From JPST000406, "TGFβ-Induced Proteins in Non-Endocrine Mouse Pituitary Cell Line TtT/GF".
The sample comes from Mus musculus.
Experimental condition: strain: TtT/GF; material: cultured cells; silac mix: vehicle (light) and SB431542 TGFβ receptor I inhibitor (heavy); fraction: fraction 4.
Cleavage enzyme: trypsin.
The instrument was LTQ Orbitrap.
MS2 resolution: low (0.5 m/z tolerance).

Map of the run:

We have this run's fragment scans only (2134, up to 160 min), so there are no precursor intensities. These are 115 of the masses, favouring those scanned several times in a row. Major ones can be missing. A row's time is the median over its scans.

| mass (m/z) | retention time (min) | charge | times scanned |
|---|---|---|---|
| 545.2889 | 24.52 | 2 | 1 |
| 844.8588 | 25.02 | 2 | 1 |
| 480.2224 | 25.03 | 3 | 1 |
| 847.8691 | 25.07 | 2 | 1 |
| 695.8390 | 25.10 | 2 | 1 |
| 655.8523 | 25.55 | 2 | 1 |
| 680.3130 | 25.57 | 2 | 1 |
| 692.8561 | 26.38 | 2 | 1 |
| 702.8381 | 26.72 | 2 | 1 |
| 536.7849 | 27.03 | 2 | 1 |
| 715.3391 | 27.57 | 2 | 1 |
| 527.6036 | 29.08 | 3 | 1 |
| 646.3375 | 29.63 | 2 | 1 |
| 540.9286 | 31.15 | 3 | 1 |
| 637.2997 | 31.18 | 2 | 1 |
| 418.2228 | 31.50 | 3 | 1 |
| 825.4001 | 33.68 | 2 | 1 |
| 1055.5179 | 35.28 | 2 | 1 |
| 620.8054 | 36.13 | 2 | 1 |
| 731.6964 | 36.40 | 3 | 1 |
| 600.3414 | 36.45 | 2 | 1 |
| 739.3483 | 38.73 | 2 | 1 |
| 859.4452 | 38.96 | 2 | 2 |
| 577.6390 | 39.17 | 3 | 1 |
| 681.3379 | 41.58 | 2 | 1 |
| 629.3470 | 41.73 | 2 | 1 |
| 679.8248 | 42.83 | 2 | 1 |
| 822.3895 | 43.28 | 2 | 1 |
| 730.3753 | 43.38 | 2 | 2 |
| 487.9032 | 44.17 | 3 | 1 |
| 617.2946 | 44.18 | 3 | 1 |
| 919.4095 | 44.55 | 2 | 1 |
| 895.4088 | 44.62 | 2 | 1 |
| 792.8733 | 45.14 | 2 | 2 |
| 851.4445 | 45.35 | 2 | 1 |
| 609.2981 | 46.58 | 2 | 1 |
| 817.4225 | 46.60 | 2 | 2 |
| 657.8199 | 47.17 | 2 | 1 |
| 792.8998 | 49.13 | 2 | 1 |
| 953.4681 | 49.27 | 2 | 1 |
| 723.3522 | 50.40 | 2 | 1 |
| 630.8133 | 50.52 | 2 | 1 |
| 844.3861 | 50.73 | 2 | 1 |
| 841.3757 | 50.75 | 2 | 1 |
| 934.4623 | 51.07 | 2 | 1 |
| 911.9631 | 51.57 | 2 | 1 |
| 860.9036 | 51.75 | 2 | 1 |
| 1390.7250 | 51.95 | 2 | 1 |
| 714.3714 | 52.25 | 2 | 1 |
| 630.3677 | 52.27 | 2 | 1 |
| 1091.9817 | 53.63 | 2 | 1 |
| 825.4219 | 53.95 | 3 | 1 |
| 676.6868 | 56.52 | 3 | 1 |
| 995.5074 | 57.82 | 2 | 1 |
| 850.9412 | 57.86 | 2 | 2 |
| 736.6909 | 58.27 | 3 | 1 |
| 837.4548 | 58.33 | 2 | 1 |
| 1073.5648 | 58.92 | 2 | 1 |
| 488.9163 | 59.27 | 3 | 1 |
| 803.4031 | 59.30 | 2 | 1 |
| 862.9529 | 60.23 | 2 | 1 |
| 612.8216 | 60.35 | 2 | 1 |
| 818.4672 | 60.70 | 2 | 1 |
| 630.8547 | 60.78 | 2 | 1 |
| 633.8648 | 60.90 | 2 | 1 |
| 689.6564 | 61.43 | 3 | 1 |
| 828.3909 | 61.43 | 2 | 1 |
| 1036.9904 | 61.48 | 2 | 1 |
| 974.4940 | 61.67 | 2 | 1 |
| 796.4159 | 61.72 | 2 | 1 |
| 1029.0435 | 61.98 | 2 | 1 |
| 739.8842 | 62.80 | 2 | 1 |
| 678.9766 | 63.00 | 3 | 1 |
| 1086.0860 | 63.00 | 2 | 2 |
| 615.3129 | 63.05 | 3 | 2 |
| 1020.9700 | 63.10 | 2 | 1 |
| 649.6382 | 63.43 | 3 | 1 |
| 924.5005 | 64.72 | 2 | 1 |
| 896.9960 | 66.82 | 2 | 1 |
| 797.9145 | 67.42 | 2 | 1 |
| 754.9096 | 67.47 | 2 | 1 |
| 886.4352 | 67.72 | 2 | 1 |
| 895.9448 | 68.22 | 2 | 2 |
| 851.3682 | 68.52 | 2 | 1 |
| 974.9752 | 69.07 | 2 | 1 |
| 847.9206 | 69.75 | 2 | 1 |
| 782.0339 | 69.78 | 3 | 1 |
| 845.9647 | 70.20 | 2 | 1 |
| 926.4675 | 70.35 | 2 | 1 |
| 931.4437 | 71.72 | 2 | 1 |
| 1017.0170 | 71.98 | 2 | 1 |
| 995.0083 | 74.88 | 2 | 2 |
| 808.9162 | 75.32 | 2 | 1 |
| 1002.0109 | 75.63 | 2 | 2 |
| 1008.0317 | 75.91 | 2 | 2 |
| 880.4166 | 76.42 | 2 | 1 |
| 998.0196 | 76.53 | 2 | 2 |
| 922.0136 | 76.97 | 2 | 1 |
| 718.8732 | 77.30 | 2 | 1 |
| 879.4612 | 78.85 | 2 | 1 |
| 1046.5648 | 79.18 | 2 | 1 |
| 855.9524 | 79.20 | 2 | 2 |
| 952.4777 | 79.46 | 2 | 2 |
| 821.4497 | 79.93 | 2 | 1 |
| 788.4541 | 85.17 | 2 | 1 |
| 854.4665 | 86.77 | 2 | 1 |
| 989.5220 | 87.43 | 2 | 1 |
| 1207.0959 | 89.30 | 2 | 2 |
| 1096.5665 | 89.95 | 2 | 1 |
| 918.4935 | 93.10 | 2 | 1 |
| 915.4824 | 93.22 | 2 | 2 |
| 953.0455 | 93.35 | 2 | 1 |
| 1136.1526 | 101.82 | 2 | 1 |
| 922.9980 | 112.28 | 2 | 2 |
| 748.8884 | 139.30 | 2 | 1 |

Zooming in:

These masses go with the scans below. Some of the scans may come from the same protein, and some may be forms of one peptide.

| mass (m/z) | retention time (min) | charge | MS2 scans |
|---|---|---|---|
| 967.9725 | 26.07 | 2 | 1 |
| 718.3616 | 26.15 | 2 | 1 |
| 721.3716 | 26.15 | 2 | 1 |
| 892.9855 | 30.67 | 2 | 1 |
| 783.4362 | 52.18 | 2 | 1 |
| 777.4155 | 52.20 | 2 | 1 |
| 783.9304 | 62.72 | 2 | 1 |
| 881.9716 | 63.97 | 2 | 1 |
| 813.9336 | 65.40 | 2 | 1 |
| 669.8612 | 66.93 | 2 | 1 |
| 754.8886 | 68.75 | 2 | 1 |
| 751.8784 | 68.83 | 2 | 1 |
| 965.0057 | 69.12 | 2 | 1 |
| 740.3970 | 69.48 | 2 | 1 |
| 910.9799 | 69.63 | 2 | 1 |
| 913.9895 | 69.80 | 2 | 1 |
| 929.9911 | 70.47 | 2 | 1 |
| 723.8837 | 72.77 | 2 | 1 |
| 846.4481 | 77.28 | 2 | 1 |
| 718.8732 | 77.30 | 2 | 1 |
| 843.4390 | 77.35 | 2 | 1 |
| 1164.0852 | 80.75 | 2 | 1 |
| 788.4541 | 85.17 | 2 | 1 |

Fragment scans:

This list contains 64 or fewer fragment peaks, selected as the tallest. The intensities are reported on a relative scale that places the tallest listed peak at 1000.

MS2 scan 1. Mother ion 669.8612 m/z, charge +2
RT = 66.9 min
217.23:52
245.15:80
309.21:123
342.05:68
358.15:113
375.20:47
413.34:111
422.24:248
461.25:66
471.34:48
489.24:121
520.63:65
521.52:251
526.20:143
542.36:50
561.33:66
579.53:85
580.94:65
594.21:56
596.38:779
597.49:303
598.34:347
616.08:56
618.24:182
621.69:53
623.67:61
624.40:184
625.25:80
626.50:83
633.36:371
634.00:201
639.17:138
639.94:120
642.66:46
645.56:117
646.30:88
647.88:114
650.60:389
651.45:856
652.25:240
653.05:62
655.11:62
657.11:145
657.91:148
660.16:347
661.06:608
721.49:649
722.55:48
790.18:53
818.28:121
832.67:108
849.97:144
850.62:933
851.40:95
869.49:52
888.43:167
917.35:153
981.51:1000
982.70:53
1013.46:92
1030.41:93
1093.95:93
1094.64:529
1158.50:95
Explained peaks: 309.21: y2, 422.24: y3, 521.52: y4, 650.60: y5, 721.49: y6, 850.62: y7, 981.51: y8, 1094.64: y9, 596.38: y10 2+, 245.15: b2, 358.15: b3, 489.24: b4, 618.24: b5, 818.28: b7, 917.35: b8, 1030.41: b9, 1158.50: b10, 471.34: b4-H2O, 217.23: a2, 461.25: a4, 661.06: precursor-H2O 2+, 722.55: y6 isotope, 982.70: y8 isotope
First choice: FPLMEAEVLQR[+6.0201] - 99%

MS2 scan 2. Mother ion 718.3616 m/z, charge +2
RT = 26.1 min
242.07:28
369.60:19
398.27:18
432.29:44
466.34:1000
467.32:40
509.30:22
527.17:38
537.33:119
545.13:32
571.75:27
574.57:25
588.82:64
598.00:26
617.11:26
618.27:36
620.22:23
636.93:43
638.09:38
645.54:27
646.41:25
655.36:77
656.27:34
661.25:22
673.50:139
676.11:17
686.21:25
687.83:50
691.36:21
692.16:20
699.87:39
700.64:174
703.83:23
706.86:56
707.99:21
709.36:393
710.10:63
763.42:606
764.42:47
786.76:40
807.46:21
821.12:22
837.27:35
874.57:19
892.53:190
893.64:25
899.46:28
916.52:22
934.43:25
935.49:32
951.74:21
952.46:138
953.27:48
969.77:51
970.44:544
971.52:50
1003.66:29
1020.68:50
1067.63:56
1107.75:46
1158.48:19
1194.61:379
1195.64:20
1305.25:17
Explained peaks: 466.34: y4, 537.33: y5, 763.42: y7, 892.53: y8, 1020.68: y9, 1107.75: y10, 1194.61: y11, 598.00: y11 2+, 242.07: b2, 673.50: b6, 899.46: b8, 970.44: b9, 1067.63: b10, 874.57: y8-H2O, 398.27: b4-H2O, 527.17: b5-NH3, 655.36: b6-H2O, 952.46: b9-H2O, 709.36: precursor-H2O 2+, 467.32: y4 isotope, 764.42: y7 isotope, 893.64: y8 isotope, 953.27: b9-H2O isotope, 971.52: b9 isotope, 1195.64: y11 isotope
First choice: LQSSQEPEAPPPR - 99%

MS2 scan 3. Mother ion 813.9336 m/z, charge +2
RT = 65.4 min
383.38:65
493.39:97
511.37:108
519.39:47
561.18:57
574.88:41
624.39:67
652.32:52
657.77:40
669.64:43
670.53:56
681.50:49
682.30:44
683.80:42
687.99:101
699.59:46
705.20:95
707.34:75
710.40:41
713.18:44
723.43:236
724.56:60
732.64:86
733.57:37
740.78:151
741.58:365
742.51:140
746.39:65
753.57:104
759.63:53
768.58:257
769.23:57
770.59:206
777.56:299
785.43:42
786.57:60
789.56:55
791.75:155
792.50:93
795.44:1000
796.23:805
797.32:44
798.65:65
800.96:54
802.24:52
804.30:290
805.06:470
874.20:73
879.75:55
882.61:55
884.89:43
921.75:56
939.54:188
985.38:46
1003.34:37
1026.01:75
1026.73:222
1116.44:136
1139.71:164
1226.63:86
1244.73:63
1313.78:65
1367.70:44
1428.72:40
Explained peaks: 511.37: y4, 624.39: y5, 753.57: y6, 882.61: y7, 939.54: y8, 1026.73: y9, 1139.71: y10, 1226.63: y11, 1313.78: y12, 770.59: y14 2+, 1116.44: b11, 1244.73: b12, 493.39: y4-H2O, 705.20: y13-H2O 2+, 670.53: b7-H2O, 1428.72: b14-H2O, 805.06: precursor-H2O 2+
First choice: SILSSLSGEELQTTR[+6.0201] - 99%

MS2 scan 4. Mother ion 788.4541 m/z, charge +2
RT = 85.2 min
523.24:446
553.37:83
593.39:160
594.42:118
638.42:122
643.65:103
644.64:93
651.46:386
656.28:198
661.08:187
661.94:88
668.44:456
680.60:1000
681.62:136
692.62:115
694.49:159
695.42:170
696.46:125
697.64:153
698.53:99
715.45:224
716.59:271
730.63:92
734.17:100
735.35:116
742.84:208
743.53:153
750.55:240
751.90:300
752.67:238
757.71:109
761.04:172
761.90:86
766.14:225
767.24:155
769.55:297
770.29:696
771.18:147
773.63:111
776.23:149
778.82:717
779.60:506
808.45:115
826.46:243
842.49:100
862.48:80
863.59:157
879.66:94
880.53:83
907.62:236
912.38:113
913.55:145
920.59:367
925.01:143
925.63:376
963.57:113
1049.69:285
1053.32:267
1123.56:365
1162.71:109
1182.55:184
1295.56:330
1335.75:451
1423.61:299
Explained peaks: 523.24: y4, 651.46: y5, 750.55: y6, 863.59: y7, 920.59: y8, 1049.69: y9, 1162.71: y10, 656.28: b6, 826.46: b8, 925.63: b9, 1182.55: b11, 1295.56: b12, 1423.61: b13, 695.42: b7-H2O, 808.45: b8-H2O, 907.62: b9-H2O, 638.42: b6-H2O or y11 2+
First choice: ATQLLEGLVQELQK[+6.0201] - 99%

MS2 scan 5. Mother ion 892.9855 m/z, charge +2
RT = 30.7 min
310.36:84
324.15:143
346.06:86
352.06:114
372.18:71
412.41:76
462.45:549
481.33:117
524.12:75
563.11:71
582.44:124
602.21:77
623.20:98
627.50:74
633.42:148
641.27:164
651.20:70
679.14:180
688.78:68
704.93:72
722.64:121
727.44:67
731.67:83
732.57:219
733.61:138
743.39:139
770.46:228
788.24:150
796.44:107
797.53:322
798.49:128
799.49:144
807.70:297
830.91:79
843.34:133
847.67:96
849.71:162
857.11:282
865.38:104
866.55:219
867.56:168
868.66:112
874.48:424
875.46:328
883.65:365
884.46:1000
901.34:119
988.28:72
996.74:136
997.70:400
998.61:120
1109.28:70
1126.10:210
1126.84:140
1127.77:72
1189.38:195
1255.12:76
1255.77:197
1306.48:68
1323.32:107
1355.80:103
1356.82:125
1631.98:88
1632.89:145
Explained peaks: 462.45: y4, 797.53: y7, 997.70: y9, 1126.84: y10, 1255.77: y11, 1356.82: y12, 679.14: y12 2+, 743.39: y13 2+, 788.24: b7, 901.34: b8, 988.28: b9, 1189.38: b11, 1632.89: b15, 866.55: y8-H2O, 641.27: b6-H2O, 770.46: b7-H2O, 1306.48: b12-NH3, 883.65: precursor-H2O 2+, 798.49: y7 isotope, 998.61: y9 isotope, 1127.77: y10 isotope
First choice: VAEETEEISSNK[+6.0201]PLVK[+6.0201] - 99%

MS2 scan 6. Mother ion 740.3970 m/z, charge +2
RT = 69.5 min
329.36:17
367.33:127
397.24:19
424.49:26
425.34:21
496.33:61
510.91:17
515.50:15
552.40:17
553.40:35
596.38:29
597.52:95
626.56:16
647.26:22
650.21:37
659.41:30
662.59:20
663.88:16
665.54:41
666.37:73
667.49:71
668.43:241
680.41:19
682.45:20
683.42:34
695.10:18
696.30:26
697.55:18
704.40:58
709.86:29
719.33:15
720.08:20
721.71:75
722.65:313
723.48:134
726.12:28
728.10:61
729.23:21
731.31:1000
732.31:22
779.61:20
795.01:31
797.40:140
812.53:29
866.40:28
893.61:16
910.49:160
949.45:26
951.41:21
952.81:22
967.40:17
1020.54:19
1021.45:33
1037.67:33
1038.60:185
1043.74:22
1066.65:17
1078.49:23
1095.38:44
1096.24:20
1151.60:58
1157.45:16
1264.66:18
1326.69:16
Explained peaks: 367.33: y2, 496.33: y3, 597.52: y4, 668.43: y5, 797.40: y6, 910.49: y7, 1038.60: y8, 1151.60: y9, 683.42: b6, 812.53: b7, 552.40: b5-H2O, 553.40: b5-NH3, 665.54: b6-H2O, 666.37: b6-NH3, 731.31: precursor-H2O 2+
First choice: QSLIQLEATEWR[+6.0201] - 99%

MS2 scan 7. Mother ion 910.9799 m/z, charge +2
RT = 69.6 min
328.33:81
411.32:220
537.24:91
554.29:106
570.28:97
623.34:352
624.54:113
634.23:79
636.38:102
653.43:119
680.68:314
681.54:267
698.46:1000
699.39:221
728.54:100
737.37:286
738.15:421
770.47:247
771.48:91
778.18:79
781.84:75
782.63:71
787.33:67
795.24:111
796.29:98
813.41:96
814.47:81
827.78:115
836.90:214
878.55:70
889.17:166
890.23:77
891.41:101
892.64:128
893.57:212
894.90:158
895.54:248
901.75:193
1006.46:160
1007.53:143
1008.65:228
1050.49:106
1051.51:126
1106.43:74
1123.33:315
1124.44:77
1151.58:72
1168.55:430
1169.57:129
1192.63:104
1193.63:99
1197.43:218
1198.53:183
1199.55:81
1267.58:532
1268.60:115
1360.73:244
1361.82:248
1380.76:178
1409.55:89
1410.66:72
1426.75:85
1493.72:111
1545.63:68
Explained peaks: 698.46: y6, 1008.65: y9, 1168.55: y10, 1267.58: y11, 634.23: y11 2+, 1380.76: y12, 1493.72: y13, 328.33: b3, 554.29: b5, 653.43: b6, 813.41: b7, 1123.33: b10, 1545.63: b14, 891.41: y8-H2O, 1151.58: y10-NH3, 537.24: b5-NH3, 636.38: b6-NH3, 895.54: b8-NH3, 1106.43: b10-NH3, 795.24: b7-H2O or y7-NH3, 699.39: y6 isotope, 1124.44: b10 isotope, 1169.57: y10 isotope, 1268.60: y11 isotope
First choice: NNVLIVC[+57.0215]VPNPPLDEK - 90%

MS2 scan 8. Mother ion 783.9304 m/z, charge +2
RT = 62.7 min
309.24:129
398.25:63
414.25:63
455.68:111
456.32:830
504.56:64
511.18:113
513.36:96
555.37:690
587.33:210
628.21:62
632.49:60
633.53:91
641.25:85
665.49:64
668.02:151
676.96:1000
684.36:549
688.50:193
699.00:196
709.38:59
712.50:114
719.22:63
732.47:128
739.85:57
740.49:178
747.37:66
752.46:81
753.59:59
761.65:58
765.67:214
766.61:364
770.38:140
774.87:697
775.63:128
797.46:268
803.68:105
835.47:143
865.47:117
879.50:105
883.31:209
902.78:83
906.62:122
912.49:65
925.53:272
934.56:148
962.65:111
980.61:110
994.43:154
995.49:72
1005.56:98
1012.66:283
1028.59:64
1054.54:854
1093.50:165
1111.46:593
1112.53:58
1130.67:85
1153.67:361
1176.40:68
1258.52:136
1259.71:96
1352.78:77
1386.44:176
Explained peaks: 309.24: y2, 456.32: y3, 555.37: y4, 684.36: y5, 797.46: y6, 925.53: y7, 1054.54: y8, 1153.67: y9, 641.25: y10 2+, 1352.78: y11, 676.96: y11 2+, 414.25: b4, 513.36: b5, 770.38: b7, 1012.66: b9, 1111.46: b10, 1258.52: b11, 632.49: y10-H2O 2+, 668.02: y11-H2O 2+, 752.46: b7-H2O, 865.47: b8-H2O, 994.43: b9-H2O, 1093.50: b10-H2O, 774.87: precursor-H2O 2+, 1112.53: b10 isotope, 1259.71: b11 isotope
First choice: LTAQVEQLEVFQR[+6.0201] - 99%

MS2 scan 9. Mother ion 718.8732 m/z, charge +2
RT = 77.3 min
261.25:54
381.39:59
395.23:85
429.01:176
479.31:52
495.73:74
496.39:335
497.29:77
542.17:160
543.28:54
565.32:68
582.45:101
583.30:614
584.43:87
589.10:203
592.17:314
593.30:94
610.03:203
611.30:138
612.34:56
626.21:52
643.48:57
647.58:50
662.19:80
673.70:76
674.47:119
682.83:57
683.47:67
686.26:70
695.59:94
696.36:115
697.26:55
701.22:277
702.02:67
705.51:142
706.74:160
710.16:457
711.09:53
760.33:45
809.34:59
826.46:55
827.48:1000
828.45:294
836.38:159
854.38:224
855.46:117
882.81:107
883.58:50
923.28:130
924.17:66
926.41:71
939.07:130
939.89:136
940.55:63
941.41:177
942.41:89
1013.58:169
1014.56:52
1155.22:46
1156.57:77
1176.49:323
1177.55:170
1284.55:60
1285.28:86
Explained peaks: 381.39: y3, 496.39: y4, 583.30: y5, 827.48: y7, 926.41: y8, 1013.58: y9, 1176.49: y10, 589.10: y10 2+, 261.25: b2, 854.38: b7, 941.41: b8, 1284.55: b11, 479.31: y4-NH3, 565.32: y5-H2O, 696.36: y6-H2O, 809.34: y7-H2O, 592.17: b5-H2O, 705.51: b6-H2O, 836.38: b7-H2O, 826.46: a7, 710.16: precursor-H2O 2+, 497.29: y4 isotope, 584.43: y5 isotope, 593.30: b5-H2O isotope, 828.45: y7 isotope, 855.46: b7 isotope, 942.41: b8 isotope, 1014.56: y9 isotope, 1177.55: y10 isotope
First choice: LFYSVLMSDVEK[+6.0201] - 99%

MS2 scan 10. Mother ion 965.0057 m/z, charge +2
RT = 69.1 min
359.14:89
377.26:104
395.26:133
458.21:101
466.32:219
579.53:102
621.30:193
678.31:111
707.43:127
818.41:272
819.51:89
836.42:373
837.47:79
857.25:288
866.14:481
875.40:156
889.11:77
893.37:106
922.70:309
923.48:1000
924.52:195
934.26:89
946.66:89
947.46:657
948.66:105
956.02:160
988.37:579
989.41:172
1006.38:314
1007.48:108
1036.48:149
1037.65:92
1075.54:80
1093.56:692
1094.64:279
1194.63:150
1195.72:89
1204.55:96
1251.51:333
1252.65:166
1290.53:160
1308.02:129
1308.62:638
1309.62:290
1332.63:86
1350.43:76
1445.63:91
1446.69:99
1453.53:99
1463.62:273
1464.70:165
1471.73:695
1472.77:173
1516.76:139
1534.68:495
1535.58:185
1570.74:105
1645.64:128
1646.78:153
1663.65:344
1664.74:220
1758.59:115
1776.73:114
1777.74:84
Explained peaks: 395.26: y3, 466.32: y4, 707.43: y6, 836.42: y7, 923.48: y8, 1036.48: y9, 1093.56: y10, 1194.63: y11, 1251.51: y12, 1308.62: y13, 1471.73: y14, 1570.74: y15, 866.14: y16 2+, 359.14: b3, 458.21: b4, 621.30: b5, 678.31: b6, 893.37: b9, 1006.38: b10, 1350.43: b13, 1463.62: b14, 1534.68: b15, 1663.65: b16, 1776.73: b17, 889.11: b17 2+, 377.26: y3-H2O, 875.40: b9-H2O, 988.37: b10-H2O, 1204.55: b12-H2O, 1332.63: b13-H2O, 1445.63: b14-H2O, 1446.69: b14-NH3, 1516.76: b15-H2O, 1645.64: b16-H2O, 1646.78: b16-NH3, 818.41: y7-H2O or b8-H2O, 1075.54: y10-H2O or b11-H2O, 956.02: precursor-H2O 2+, 837.47: y7 isotope, 924.52: y8 isotope, 989.41: b10-H2O isotope, 1007.48: b10 isotope, 1037.65: y9 isotope, 1094.64: y10 isotope, 1195.72: y11 isotope, 1252.65: y12 isotope, 1309.62: y13 isotope, 1464.70: b14 isotope, 1472.77: y14 isotope, 1535.58: b15 isotope, 1664.74: b16 isotope, 1777.74: b17 isotope
First choice: VVC[+57.0215]VYGGTGISEQIAELK[+6.0201] - 99%

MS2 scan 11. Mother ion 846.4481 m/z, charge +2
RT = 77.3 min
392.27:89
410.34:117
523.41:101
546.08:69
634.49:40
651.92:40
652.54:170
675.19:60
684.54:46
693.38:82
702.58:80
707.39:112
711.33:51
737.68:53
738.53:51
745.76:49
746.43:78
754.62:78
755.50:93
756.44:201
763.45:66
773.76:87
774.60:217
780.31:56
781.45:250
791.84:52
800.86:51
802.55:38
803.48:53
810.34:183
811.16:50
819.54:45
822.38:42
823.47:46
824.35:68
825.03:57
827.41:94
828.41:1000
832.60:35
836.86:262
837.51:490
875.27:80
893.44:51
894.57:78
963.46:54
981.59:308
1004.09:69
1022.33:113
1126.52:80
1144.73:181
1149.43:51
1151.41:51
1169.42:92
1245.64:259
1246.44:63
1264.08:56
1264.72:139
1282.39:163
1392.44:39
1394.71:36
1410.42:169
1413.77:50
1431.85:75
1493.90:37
Explained peaks: 410.34: y3, 523.41: y4, 652.54: y5, 781.45: y6, 894.57: y7, 981.59: y8, 1144.73: y9, 1245.64: y10, 1431.85: y12, 711.33: b6, 1169.42: b10, 392.27: y3-H2O, 634.49: y5-H2O, 763.45: y6-H2O, 963.46: y8-H2O, 1126.52: y9-H2O, 1413.77: y12-H2O, 707.39: y12-H2O 2+, 693.38: b6-H2O, 780.31: b7-H2O, 893.44: b8-H2O, 1264.72: b11-H2O, 1493.90: b13-H2O, 837.51: precursor-H2O 2+
First choice: IFSVTYSLEELQTR[+6.0201] - 99%

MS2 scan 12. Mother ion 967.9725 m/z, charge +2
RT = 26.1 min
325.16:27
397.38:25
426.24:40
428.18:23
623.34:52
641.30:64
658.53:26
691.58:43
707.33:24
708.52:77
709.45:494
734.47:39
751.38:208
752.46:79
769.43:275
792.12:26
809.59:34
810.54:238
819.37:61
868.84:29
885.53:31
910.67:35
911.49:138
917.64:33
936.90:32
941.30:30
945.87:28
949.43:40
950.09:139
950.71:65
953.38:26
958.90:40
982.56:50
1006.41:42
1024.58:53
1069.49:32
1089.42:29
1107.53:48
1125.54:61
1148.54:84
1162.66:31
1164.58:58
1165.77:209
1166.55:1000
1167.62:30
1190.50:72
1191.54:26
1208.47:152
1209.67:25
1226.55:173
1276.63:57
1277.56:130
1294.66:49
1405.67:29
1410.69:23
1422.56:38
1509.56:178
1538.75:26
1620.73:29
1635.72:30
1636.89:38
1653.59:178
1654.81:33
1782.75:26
Explained peaks: 397.38: y3, 709.45: y7, 911.49: y9, 982.56: y10, 1069.49: y11, 1166.55: y12, 1294.66: y13, 1422.56: y14, 1509.56: y15, 819.37: y16 2+, 917.64: y18 2+, 426.24: b4, 641.30: b6, 769.43: b7, 953.38: b9, 1024.58: b10, 1125.54: b11, 1226.55: b12, 1410.69: b14, 1538.75: b16, 1653.59: b17, 1782.75: b18, 1148.54: y12-H2O, 1276.63: y13-H2O, 1277.56: y13-NH3, 1405.67: y14-NH3, 1620.73: y16-NH3, 623.34: b6-H2O, 751.38: b7-H2O, 1006.41: b10-H2O, 1107.53: b11-H2O, 1208.47: b12-H2O, 1635.72: b17-H2O, 810.54: y8 or y16-H2O 2+, 1167.62: y12 isotope
First choice: TPVQSQQPSATTPSGADEK[+6.0201] - 99%

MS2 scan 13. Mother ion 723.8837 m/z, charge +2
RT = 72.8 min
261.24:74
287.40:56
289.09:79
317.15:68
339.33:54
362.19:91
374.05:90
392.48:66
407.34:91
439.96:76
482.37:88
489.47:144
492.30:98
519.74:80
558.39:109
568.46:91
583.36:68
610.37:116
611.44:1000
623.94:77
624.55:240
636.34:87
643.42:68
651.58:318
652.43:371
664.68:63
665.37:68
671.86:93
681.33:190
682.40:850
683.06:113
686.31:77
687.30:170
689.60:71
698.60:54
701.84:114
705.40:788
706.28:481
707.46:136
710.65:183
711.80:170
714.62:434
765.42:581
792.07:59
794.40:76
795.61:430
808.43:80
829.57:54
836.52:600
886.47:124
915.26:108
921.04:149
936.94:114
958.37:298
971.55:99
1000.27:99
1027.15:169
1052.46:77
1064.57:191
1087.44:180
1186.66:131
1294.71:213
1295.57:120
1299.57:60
Explained peaks: 611.44: y5, 682.40: y6, 795.61: y7, 1186.66: y10, 261.24: b2, 489.47: b4, 652.43: b5, 765.42: b6, 836.52: b7, 1064.57: b9, 1294.71: b11, 665.37: y6-NH3, 808.43: a7, 714.62: precursor-H2O 2+, 1295.57: b11 isotope
First choice: FLVEYIAPMTEK[+6.0201] - 99%

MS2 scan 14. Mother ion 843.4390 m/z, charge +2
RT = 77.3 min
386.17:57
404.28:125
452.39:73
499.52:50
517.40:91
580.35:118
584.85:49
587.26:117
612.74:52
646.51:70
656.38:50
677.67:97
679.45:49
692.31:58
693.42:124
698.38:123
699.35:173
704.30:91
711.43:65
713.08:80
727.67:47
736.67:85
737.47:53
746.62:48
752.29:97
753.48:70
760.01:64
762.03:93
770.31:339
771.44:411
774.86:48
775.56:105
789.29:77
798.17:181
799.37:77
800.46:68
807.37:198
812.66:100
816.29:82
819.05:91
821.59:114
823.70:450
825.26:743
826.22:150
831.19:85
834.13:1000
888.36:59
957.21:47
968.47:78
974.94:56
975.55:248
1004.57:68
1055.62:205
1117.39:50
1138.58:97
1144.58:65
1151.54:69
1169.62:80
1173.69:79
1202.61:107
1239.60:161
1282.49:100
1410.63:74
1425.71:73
Relative to scan 11, the neutral mass is about 6.02 Da lighter. Shared peaks include scan 11's b6 and b10. Moved by the same mass: that scan's y3 to 404.28, y4 to 517.40, y5 to 646.51, y6 to 775.56, y7 to 888.36.
Explained peaks: 404.28: y3, 517.40: y4, 646.51: y5, 775.56: y6, 888.36: y7, 975.55: y8, 1138.58: y9, 1239.60: y10, 1425.71: y12, 711.43: b6, 798.17: b7, 1169.62: b10, 1282.49: b11, 1410.63: b12, 386.17: y3-H2O, 693.42: b6-H2O, 1151.54: b10-H2O, 834.13: precursor-H2O 2+
First choice: IFSVTYSLEELQTR - 99%

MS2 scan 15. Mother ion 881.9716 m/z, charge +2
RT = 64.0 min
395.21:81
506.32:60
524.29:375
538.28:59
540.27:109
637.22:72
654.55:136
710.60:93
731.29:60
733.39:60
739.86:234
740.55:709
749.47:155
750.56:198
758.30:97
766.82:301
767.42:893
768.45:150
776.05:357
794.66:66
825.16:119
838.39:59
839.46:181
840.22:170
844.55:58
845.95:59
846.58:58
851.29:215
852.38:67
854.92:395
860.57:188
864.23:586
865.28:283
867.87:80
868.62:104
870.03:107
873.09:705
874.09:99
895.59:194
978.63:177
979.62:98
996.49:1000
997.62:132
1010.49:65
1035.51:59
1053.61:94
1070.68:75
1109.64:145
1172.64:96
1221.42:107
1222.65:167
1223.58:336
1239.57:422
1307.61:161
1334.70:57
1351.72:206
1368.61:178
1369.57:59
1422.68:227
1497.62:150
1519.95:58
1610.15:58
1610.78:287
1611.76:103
Explained peaks: 524.29: y4, 996.49: y8, 1109.64: y9, 1223.58: y10, 1351.72: y11, 1422.68: y12, 776.05: y13 2+, 540.27: b5, 1053.61: b10, 1239.57: b11, 1368.61: b12, 1497.62: b13, 1610.78: b14, 506.32: y4-H2O, 1334.70: y11-NH3, 766.82: y13-H2O 2+, 637.22: b6-NH3, 1035.51: b10-H2O, 1222.65: b11-NH3, 395.21: y3 or b4-NH3, 767.42: y6 or b7, 873.09: precursor-H2O 2+, 997.62: y8 isotope, 1369.57: b12 isotope, 1611.76: b14 isotope
First choice: LVQAQNLTQGWEEIK[+6.0201] - 99%

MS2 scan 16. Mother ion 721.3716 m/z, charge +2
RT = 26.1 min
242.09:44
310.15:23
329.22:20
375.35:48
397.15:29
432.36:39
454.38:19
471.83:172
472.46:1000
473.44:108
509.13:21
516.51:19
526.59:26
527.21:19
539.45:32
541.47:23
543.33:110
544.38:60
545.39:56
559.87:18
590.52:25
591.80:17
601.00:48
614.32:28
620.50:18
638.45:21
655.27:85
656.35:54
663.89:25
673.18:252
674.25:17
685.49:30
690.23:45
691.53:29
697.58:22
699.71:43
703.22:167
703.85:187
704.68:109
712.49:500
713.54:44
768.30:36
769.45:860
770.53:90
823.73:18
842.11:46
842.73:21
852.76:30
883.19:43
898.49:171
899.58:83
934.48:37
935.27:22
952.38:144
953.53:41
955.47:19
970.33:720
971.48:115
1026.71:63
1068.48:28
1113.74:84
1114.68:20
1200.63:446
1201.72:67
Against scan 2, this peptide measures about 6.02 Da heavier. The peaks in common include scan 2's b2, b6 and b9. Moved by the same mass: scan 2's y4 to 472.46, y5 to 543.33, y7 to 769.45, y8 to 898.49, y9 to 1026.71.
Explained peaks: 375.35: y3, 472.46: y4, 543.33: y5, 769.45: y7, 898.49: y8, 1026.71: y9, 1113.74: y10, 1200.63: y11, 601.00: y11 2+, 242.09: b2, 329.22: b3, 673.18: b6, 970.33: b9, 454.38: y4-H2O, 952.38: b9-H2O, 655.27: b6-H2O or y6-NH3, 712.49: precursor-H2O 2+, 473.44: y4 isotope, 674.25: b6 isotope, 971.48: b9 isotope, 1114.68: y10 isotope, 1201.72: y11 isotope
First choice: LQSSQEPEAPPPR[+6.0201] - 99%

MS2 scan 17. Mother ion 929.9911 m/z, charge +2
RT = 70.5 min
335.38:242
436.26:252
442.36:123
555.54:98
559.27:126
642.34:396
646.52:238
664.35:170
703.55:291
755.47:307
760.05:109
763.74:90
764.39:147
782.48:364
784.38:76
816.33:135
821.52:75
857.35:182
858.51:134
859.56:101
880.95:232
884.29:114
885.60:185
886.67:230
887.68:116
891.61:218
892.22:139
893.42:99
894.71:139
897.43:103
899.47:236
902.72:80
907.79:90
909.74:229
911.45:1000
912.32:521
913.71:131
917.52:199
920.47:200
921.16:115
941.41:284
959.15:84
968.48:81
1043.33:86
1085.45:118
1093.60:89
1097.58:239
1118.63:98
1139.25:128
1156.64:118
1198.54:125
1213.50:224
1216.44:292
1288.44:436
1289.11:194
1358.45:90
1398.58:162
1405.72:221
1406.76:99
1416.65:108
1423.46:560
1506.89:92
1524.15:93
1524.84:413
Explained peaks: 335.38: y3, 646.52: y6, 703.55: y7, 1405.72: y13, 760.05: y14 2+, 1156.64: b10, 1213.50: b11, 1524.84: b14, 782.48: b7-H2O, 897.43: b8-NH3, 1506.89: b14-H2O, 436.26: y4 or b4-H2O, 816.33: y8 or y15 2+, 921.16: precursor-H2O 2+
First choice: NLLLGC[+57.0215]ENELGPITPGR[+6.0201] - 85%; something unlisted - 15%

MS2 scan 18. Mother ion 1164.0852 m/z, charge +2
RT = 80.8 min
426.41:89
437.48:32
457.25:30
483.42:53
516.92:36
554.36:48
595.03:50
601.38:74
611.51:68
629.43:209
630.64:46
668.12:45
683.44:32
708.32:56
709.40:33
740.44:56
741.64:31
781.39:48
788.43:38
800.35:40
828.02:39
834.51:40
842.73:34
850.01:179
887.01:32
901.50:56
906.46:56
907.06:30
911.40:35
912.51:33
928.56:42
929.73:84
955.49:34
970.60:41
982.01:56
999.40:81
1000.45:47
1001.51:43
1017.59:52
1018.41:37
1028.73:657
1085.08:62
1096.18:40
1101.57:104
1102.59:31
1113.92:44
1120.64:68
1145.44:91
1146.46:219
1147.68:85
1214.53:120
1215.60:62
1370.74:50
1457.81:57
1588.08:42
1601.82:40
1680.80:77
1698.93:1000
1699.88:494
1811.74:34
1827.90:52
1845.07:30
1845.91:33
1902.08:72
Explained peaks: 426.41: y4, 483.42: y5, 554.36: y6, 683.44: y7, 740.44: y8, 970.60: y10, 1101.57: y11, 1214.53: y12, 1370.74: y14, 1457.81: y15, 1601.82: y17, 1698.93: y18, 850.01: y18 2+, 906.46: y19 2+, 1028.73: y21 2+, 1085.08: y22 2+, 629.43: b6, 1845.07: b19, 1902.08: b20, 1680.80: y18-H2O, 611.51: b6-H2O, 601.38: a6, 929.73: a10, 741.64: y8 isotope, 1102.59: y11 isotope, 1215.60: y12 isotope, 1699.88: y18 isotope, 1845.91: b19 isotope
First choice: TGLPFLPGSSGVIMETGEAGPPGR - 99%

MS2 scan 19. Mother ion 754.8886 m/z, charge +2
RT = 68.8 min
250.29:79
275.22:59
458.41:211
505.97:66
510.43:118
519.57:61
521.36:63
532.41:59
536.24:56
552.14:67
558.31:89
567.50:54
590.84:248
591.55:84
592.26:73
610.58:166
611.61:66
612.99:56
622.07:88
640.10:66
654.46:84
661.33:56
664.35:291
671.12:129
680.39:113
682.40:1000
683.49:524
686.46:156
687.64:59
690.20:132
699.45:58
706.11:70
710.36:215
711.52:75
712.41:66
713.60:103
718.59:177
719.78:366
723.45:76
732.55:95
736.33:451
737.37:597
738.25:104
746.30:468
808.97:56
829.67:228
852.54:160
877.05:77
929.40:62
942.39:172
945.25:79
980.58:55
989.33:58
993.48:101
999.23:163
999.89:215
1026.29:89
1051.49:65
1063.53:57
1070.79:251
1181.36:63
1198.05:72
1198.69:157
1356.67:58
Explained peaks: 458.41: y4, 829.67: y7, 999.89: y9, 1070.79: y10, 1198.69: y11, 510.43: b4, 567.50: b5, 680.39: b6, 1051.49: b9, 1356.67: b12, 746.30: precursor-H2O 2+
First choice: FYQAGLEELSFAK[+6.0201] - 99%

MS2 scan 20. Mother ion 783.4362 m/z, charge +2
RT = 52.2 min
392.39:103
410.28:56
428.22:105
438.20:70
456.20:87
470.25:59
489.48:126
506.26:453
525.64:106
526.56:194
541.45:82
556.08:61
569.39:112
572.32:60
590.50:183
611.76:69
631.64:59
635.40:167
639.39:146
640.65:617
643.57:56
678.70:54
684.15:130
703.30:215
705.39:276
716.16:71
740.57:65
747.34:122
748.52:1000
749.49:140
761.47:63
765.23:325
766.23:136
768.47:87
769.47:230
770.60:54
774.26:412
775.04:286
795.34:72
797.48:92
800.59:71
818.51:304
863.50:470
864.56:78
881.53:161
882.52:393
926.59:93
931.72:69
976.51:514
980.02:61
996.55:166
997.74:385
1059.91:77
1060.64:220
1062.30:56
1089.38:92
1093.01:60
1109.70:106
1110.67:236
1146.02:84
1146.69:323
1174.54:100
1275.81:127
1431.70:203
Explained peaks: 506.26: y4, 635.40: y5, 748.52: y6, 863.50: y7, 976.51: y8, 1146.69: y10, 1275.81: y11, 1431.70: y13, 590.50: b6, 818.51: b8, 931.72: b9, 1060.64: b10, 1174.54: b11, 572.32: b6-H2O, 800.59: b8-H2O, 392.39: y3 or a4, 774.26: precursor-H2O 2+, 749.49: y6 isotope, 864.56: y7 isotope
First choice: K[+6.0201]GVEGLIDIENPNR[+6.0201] - 99%

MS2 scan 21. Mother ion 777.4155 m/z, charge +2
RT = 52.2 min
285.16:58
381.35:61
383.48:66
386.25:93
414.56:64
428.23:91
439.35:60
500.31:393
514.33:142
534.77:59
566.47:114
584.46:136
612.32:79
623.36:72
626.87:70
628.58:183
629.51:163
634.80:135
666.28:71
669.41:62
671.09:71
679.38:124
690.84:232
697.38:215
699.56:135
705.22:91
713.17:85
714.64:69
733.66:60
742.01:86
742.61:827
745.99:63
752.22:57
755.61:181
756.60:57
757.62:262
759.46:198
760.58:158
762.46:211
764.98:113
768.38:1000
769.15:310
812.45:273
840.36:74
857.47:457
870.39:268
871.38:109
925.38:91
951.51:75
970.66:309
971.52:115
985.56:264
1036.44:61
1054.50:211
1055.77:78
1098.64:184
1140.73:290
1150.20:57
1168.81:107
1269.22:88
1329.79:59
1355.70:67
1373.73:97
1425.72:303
Explained peaks: 386.25: y3, 500.31: y4, 742.61: y6, 857.47: y7, 970.66: y8, 1140.73: y10, 1425.72: y13, 285.16: b3, 584.46: b6, 697.38: b7, 812.45: b8, 925.38: b9, 1054.50: b10, 1168.81: b11, 612.32: y5-NH3, 840.36: y7-NH3, 566.47: b6-H2O, 679.38: b7-H2O, 1036.44: b10-H2O, 669.41: a7, 768.38: precursor-H2O 2+, 971.52: y8 isotope
First choice: KGVEGLIDIENPNR - 99%

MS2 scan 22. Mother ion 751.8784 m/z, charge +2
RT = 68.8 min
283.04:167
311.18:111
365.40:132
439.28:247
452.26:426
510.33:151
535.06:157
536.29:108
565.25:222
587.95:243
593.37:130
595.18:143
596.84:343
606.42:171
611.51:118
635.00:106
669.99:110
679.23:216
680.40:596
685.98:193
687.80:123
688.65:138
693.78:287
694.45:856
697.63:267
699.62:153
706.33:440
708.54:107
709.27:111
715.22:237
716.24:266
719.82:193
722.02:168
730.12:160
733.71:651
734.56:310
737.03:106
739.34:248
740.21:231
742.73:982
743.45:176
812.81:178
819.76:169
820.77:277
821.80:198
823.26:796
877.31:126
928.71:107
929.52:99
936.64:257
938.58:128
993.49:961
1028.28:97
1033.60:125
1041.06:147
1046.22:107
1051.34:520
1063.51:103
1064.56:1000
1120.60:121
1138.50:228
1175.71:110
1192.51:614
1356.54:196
Relative to scan 19, this peptide measures about 6.02 Da lighter. The peaks in common include that scan's b4, b6, b9 and b12. Moved by the same mass: that scan's y4 to 452.26, y7 to 823.26, y9 to 993.49, y10 to 1064.56, y11 to 1192.51.
Explained peaks: 365.40: y3, 452.26: y4, 565.25: y5, 694.45: y6, 823.26: y7, 936.64: y8, 993.49: y9, 1064.56: y10, 1192.51: y11, 596.84: y11 2+, 311.18: b2, 439.28: b3, 510.33: b4, 680.40: b6, 938.58: b8, 1051.34: b9, 1138.50: b10, 1356.54: b12, 1033.60: b9-H2O, 1120.60: b10-H2O, 283.04: a2, 742.73: precursor-H2O 2+
First choice: FYQAGLEELSFAK - 99%

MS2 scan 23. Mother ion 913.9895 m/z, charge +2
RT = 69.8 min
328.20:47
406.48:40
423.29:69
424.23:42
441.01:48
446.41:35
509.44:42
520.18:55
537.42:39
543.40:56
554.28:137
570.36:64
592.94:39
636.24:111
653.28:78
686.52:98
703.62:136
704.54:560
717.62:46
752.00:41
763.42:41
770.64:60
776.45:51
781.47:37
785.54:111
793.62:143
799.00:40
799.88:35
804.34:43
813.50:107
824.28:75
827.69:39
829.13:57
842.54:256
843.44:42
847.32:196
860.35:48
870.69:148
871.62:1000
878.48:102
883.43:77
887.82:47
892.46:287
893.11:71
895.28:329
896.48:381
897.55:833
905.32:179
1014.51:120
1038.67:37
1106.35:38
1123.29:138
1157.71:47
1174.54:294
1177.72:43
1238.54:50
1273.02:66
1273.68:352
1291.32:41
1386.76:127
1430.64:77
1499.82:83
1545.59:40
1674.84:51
Relative to scan 7, this peptide measures about 6.02 Da heavier. Shared peaks include scan 7's b3, b5, b6 and b7. Shifted by that mass: that scan's y6 to 704.54, y9 to 1014.51, y10 to 1174.54, y11 to 1273.68, y12 to 1386.76.
Explained peaks: 704.54: y6, 1014.51: y9, 1174.54: y10, 1273.68: y11, 1386.76: y12, 1499.82: y13, 328.20: b3, 554.28: b5, 653.28: b6, 813.50: b7, 1430.64: b13, 1674.84: b15, 423.29: b4-H2O, 537.42: b5-NH3, 636.24: b6-NH3, 785.54: a7
First choice: NNVLIVC[+57.0215]VPNPPLDEK[+6.0201] - 99%

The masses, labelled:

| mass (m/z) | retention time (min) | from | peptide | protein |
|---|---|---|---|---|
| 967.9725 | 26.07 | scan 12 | TPVQSQQPSATTPSGADEK[+6.0201] | Psmd2 |
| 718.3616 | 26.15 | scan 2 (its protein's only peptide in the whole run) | LQSSQEPEAPPPR | Maged2 (rests on one peptide) |
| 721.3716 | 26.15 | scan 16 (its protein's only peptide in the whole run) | LQSSQEPEAPPPR[+6.0201] | Maged2 (rests on one peptide) |
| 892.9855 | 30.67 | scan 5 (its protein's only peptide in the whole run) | VAEETEEISSNK[+6.0201]PLVK[+6.0201] | Cfdp1 (rests on one peptide) |
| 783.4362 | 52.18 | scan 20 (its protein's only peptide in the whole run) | K[+6.0201]GVEGLIDIENPNR[+6.0201] | Pdap1 (rests on one peptide) |
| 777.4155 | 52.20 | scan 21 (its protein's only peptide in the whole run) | KGVEGLIDIENPNR | Pdap1 (rests on one peptide) |
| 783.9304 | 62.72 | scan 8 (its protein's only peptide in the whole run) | LTAQVEQLEVFQR[+6.0201] | Numa1 (rests on one peptide) |
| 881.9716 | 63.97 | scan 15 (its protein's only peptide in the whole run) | LVQAQNLTQGWEEIK[+6.0201] | Syne1 (rests on one peptide) |
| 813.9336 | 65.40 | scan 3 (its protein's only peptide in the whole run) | SILSSLSGEELQTTR[+6.0201] | Fam114a2 (rests on one peptide) |
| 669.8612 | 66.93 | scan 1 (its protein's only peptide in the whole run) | FPLMEAEVLQR[+6.0201] | Klhl22 (rests on one peptide) |
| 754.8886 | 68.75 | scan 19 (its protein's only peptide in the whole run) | FYQAGLEELSFAK[+6.0201] | Serpinb8 (rests on one peptide) |
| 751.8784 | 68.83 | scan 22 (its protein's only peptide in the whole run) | FYQAGLEELSFAK | Serpinb8 (rests on one peptide) |
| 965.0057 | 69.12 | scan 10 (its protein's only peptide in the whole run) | VVC[+57.0215]VYGGTGISEQIAELK[+6.0201] | Ddx46 (rests on one peptide) |
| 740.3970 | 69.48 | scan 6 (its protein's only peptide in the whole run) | QSLIQLEATEWR[+6.0201] | Ppp1r18 (rests on one peptide) |
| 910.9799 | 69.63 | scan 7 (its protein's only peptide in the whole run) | NNVLIVC[+57.0215]VPNPPLDEK | Nup50 (rests on one peptide) |
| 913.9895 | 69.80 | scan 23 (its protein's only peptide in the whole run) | NNVLIVC[+57.0215]VPNPPLDEK[+6.0201] | Nup50 (rests on one peptide) |
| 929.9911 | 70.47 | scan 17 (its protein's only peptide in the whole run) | NLLLGC[+57.0215]ENELGPITPGR[+6.0201] | Osbpl5 (rests on one peptide) |
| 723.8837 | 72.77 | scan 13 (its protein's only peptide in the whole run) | FLVEYIAPMTEK[+6.0201] | Plod1 (rests on one peptide) |
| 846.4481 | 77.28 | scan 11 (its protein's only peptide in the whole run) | IFSVTYSLEELQTR[+6.0201] | Ugt1a6 (rests on one peptide) |
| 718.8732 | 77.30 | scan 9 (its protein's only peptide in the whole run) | LFYSVLMSDVEK[+6.0201] | Me1 (rests on one peptide) |
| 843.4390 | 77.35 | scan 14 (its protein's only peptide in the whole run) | IFSVTYSLEELQTR | Ugt1a6 (rests on one peptide) |
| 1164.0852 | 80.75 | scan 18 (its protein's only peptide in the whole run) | TGLPFLPGSSGVIMETGEAGPPGR | Emilin2 (rests on one peptide) |
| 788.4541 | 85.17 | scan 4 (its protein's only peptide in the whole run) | ATQLLEGLVQELQK[+6.0201] | Stat5a (or a close relative) (rests on one peptide) |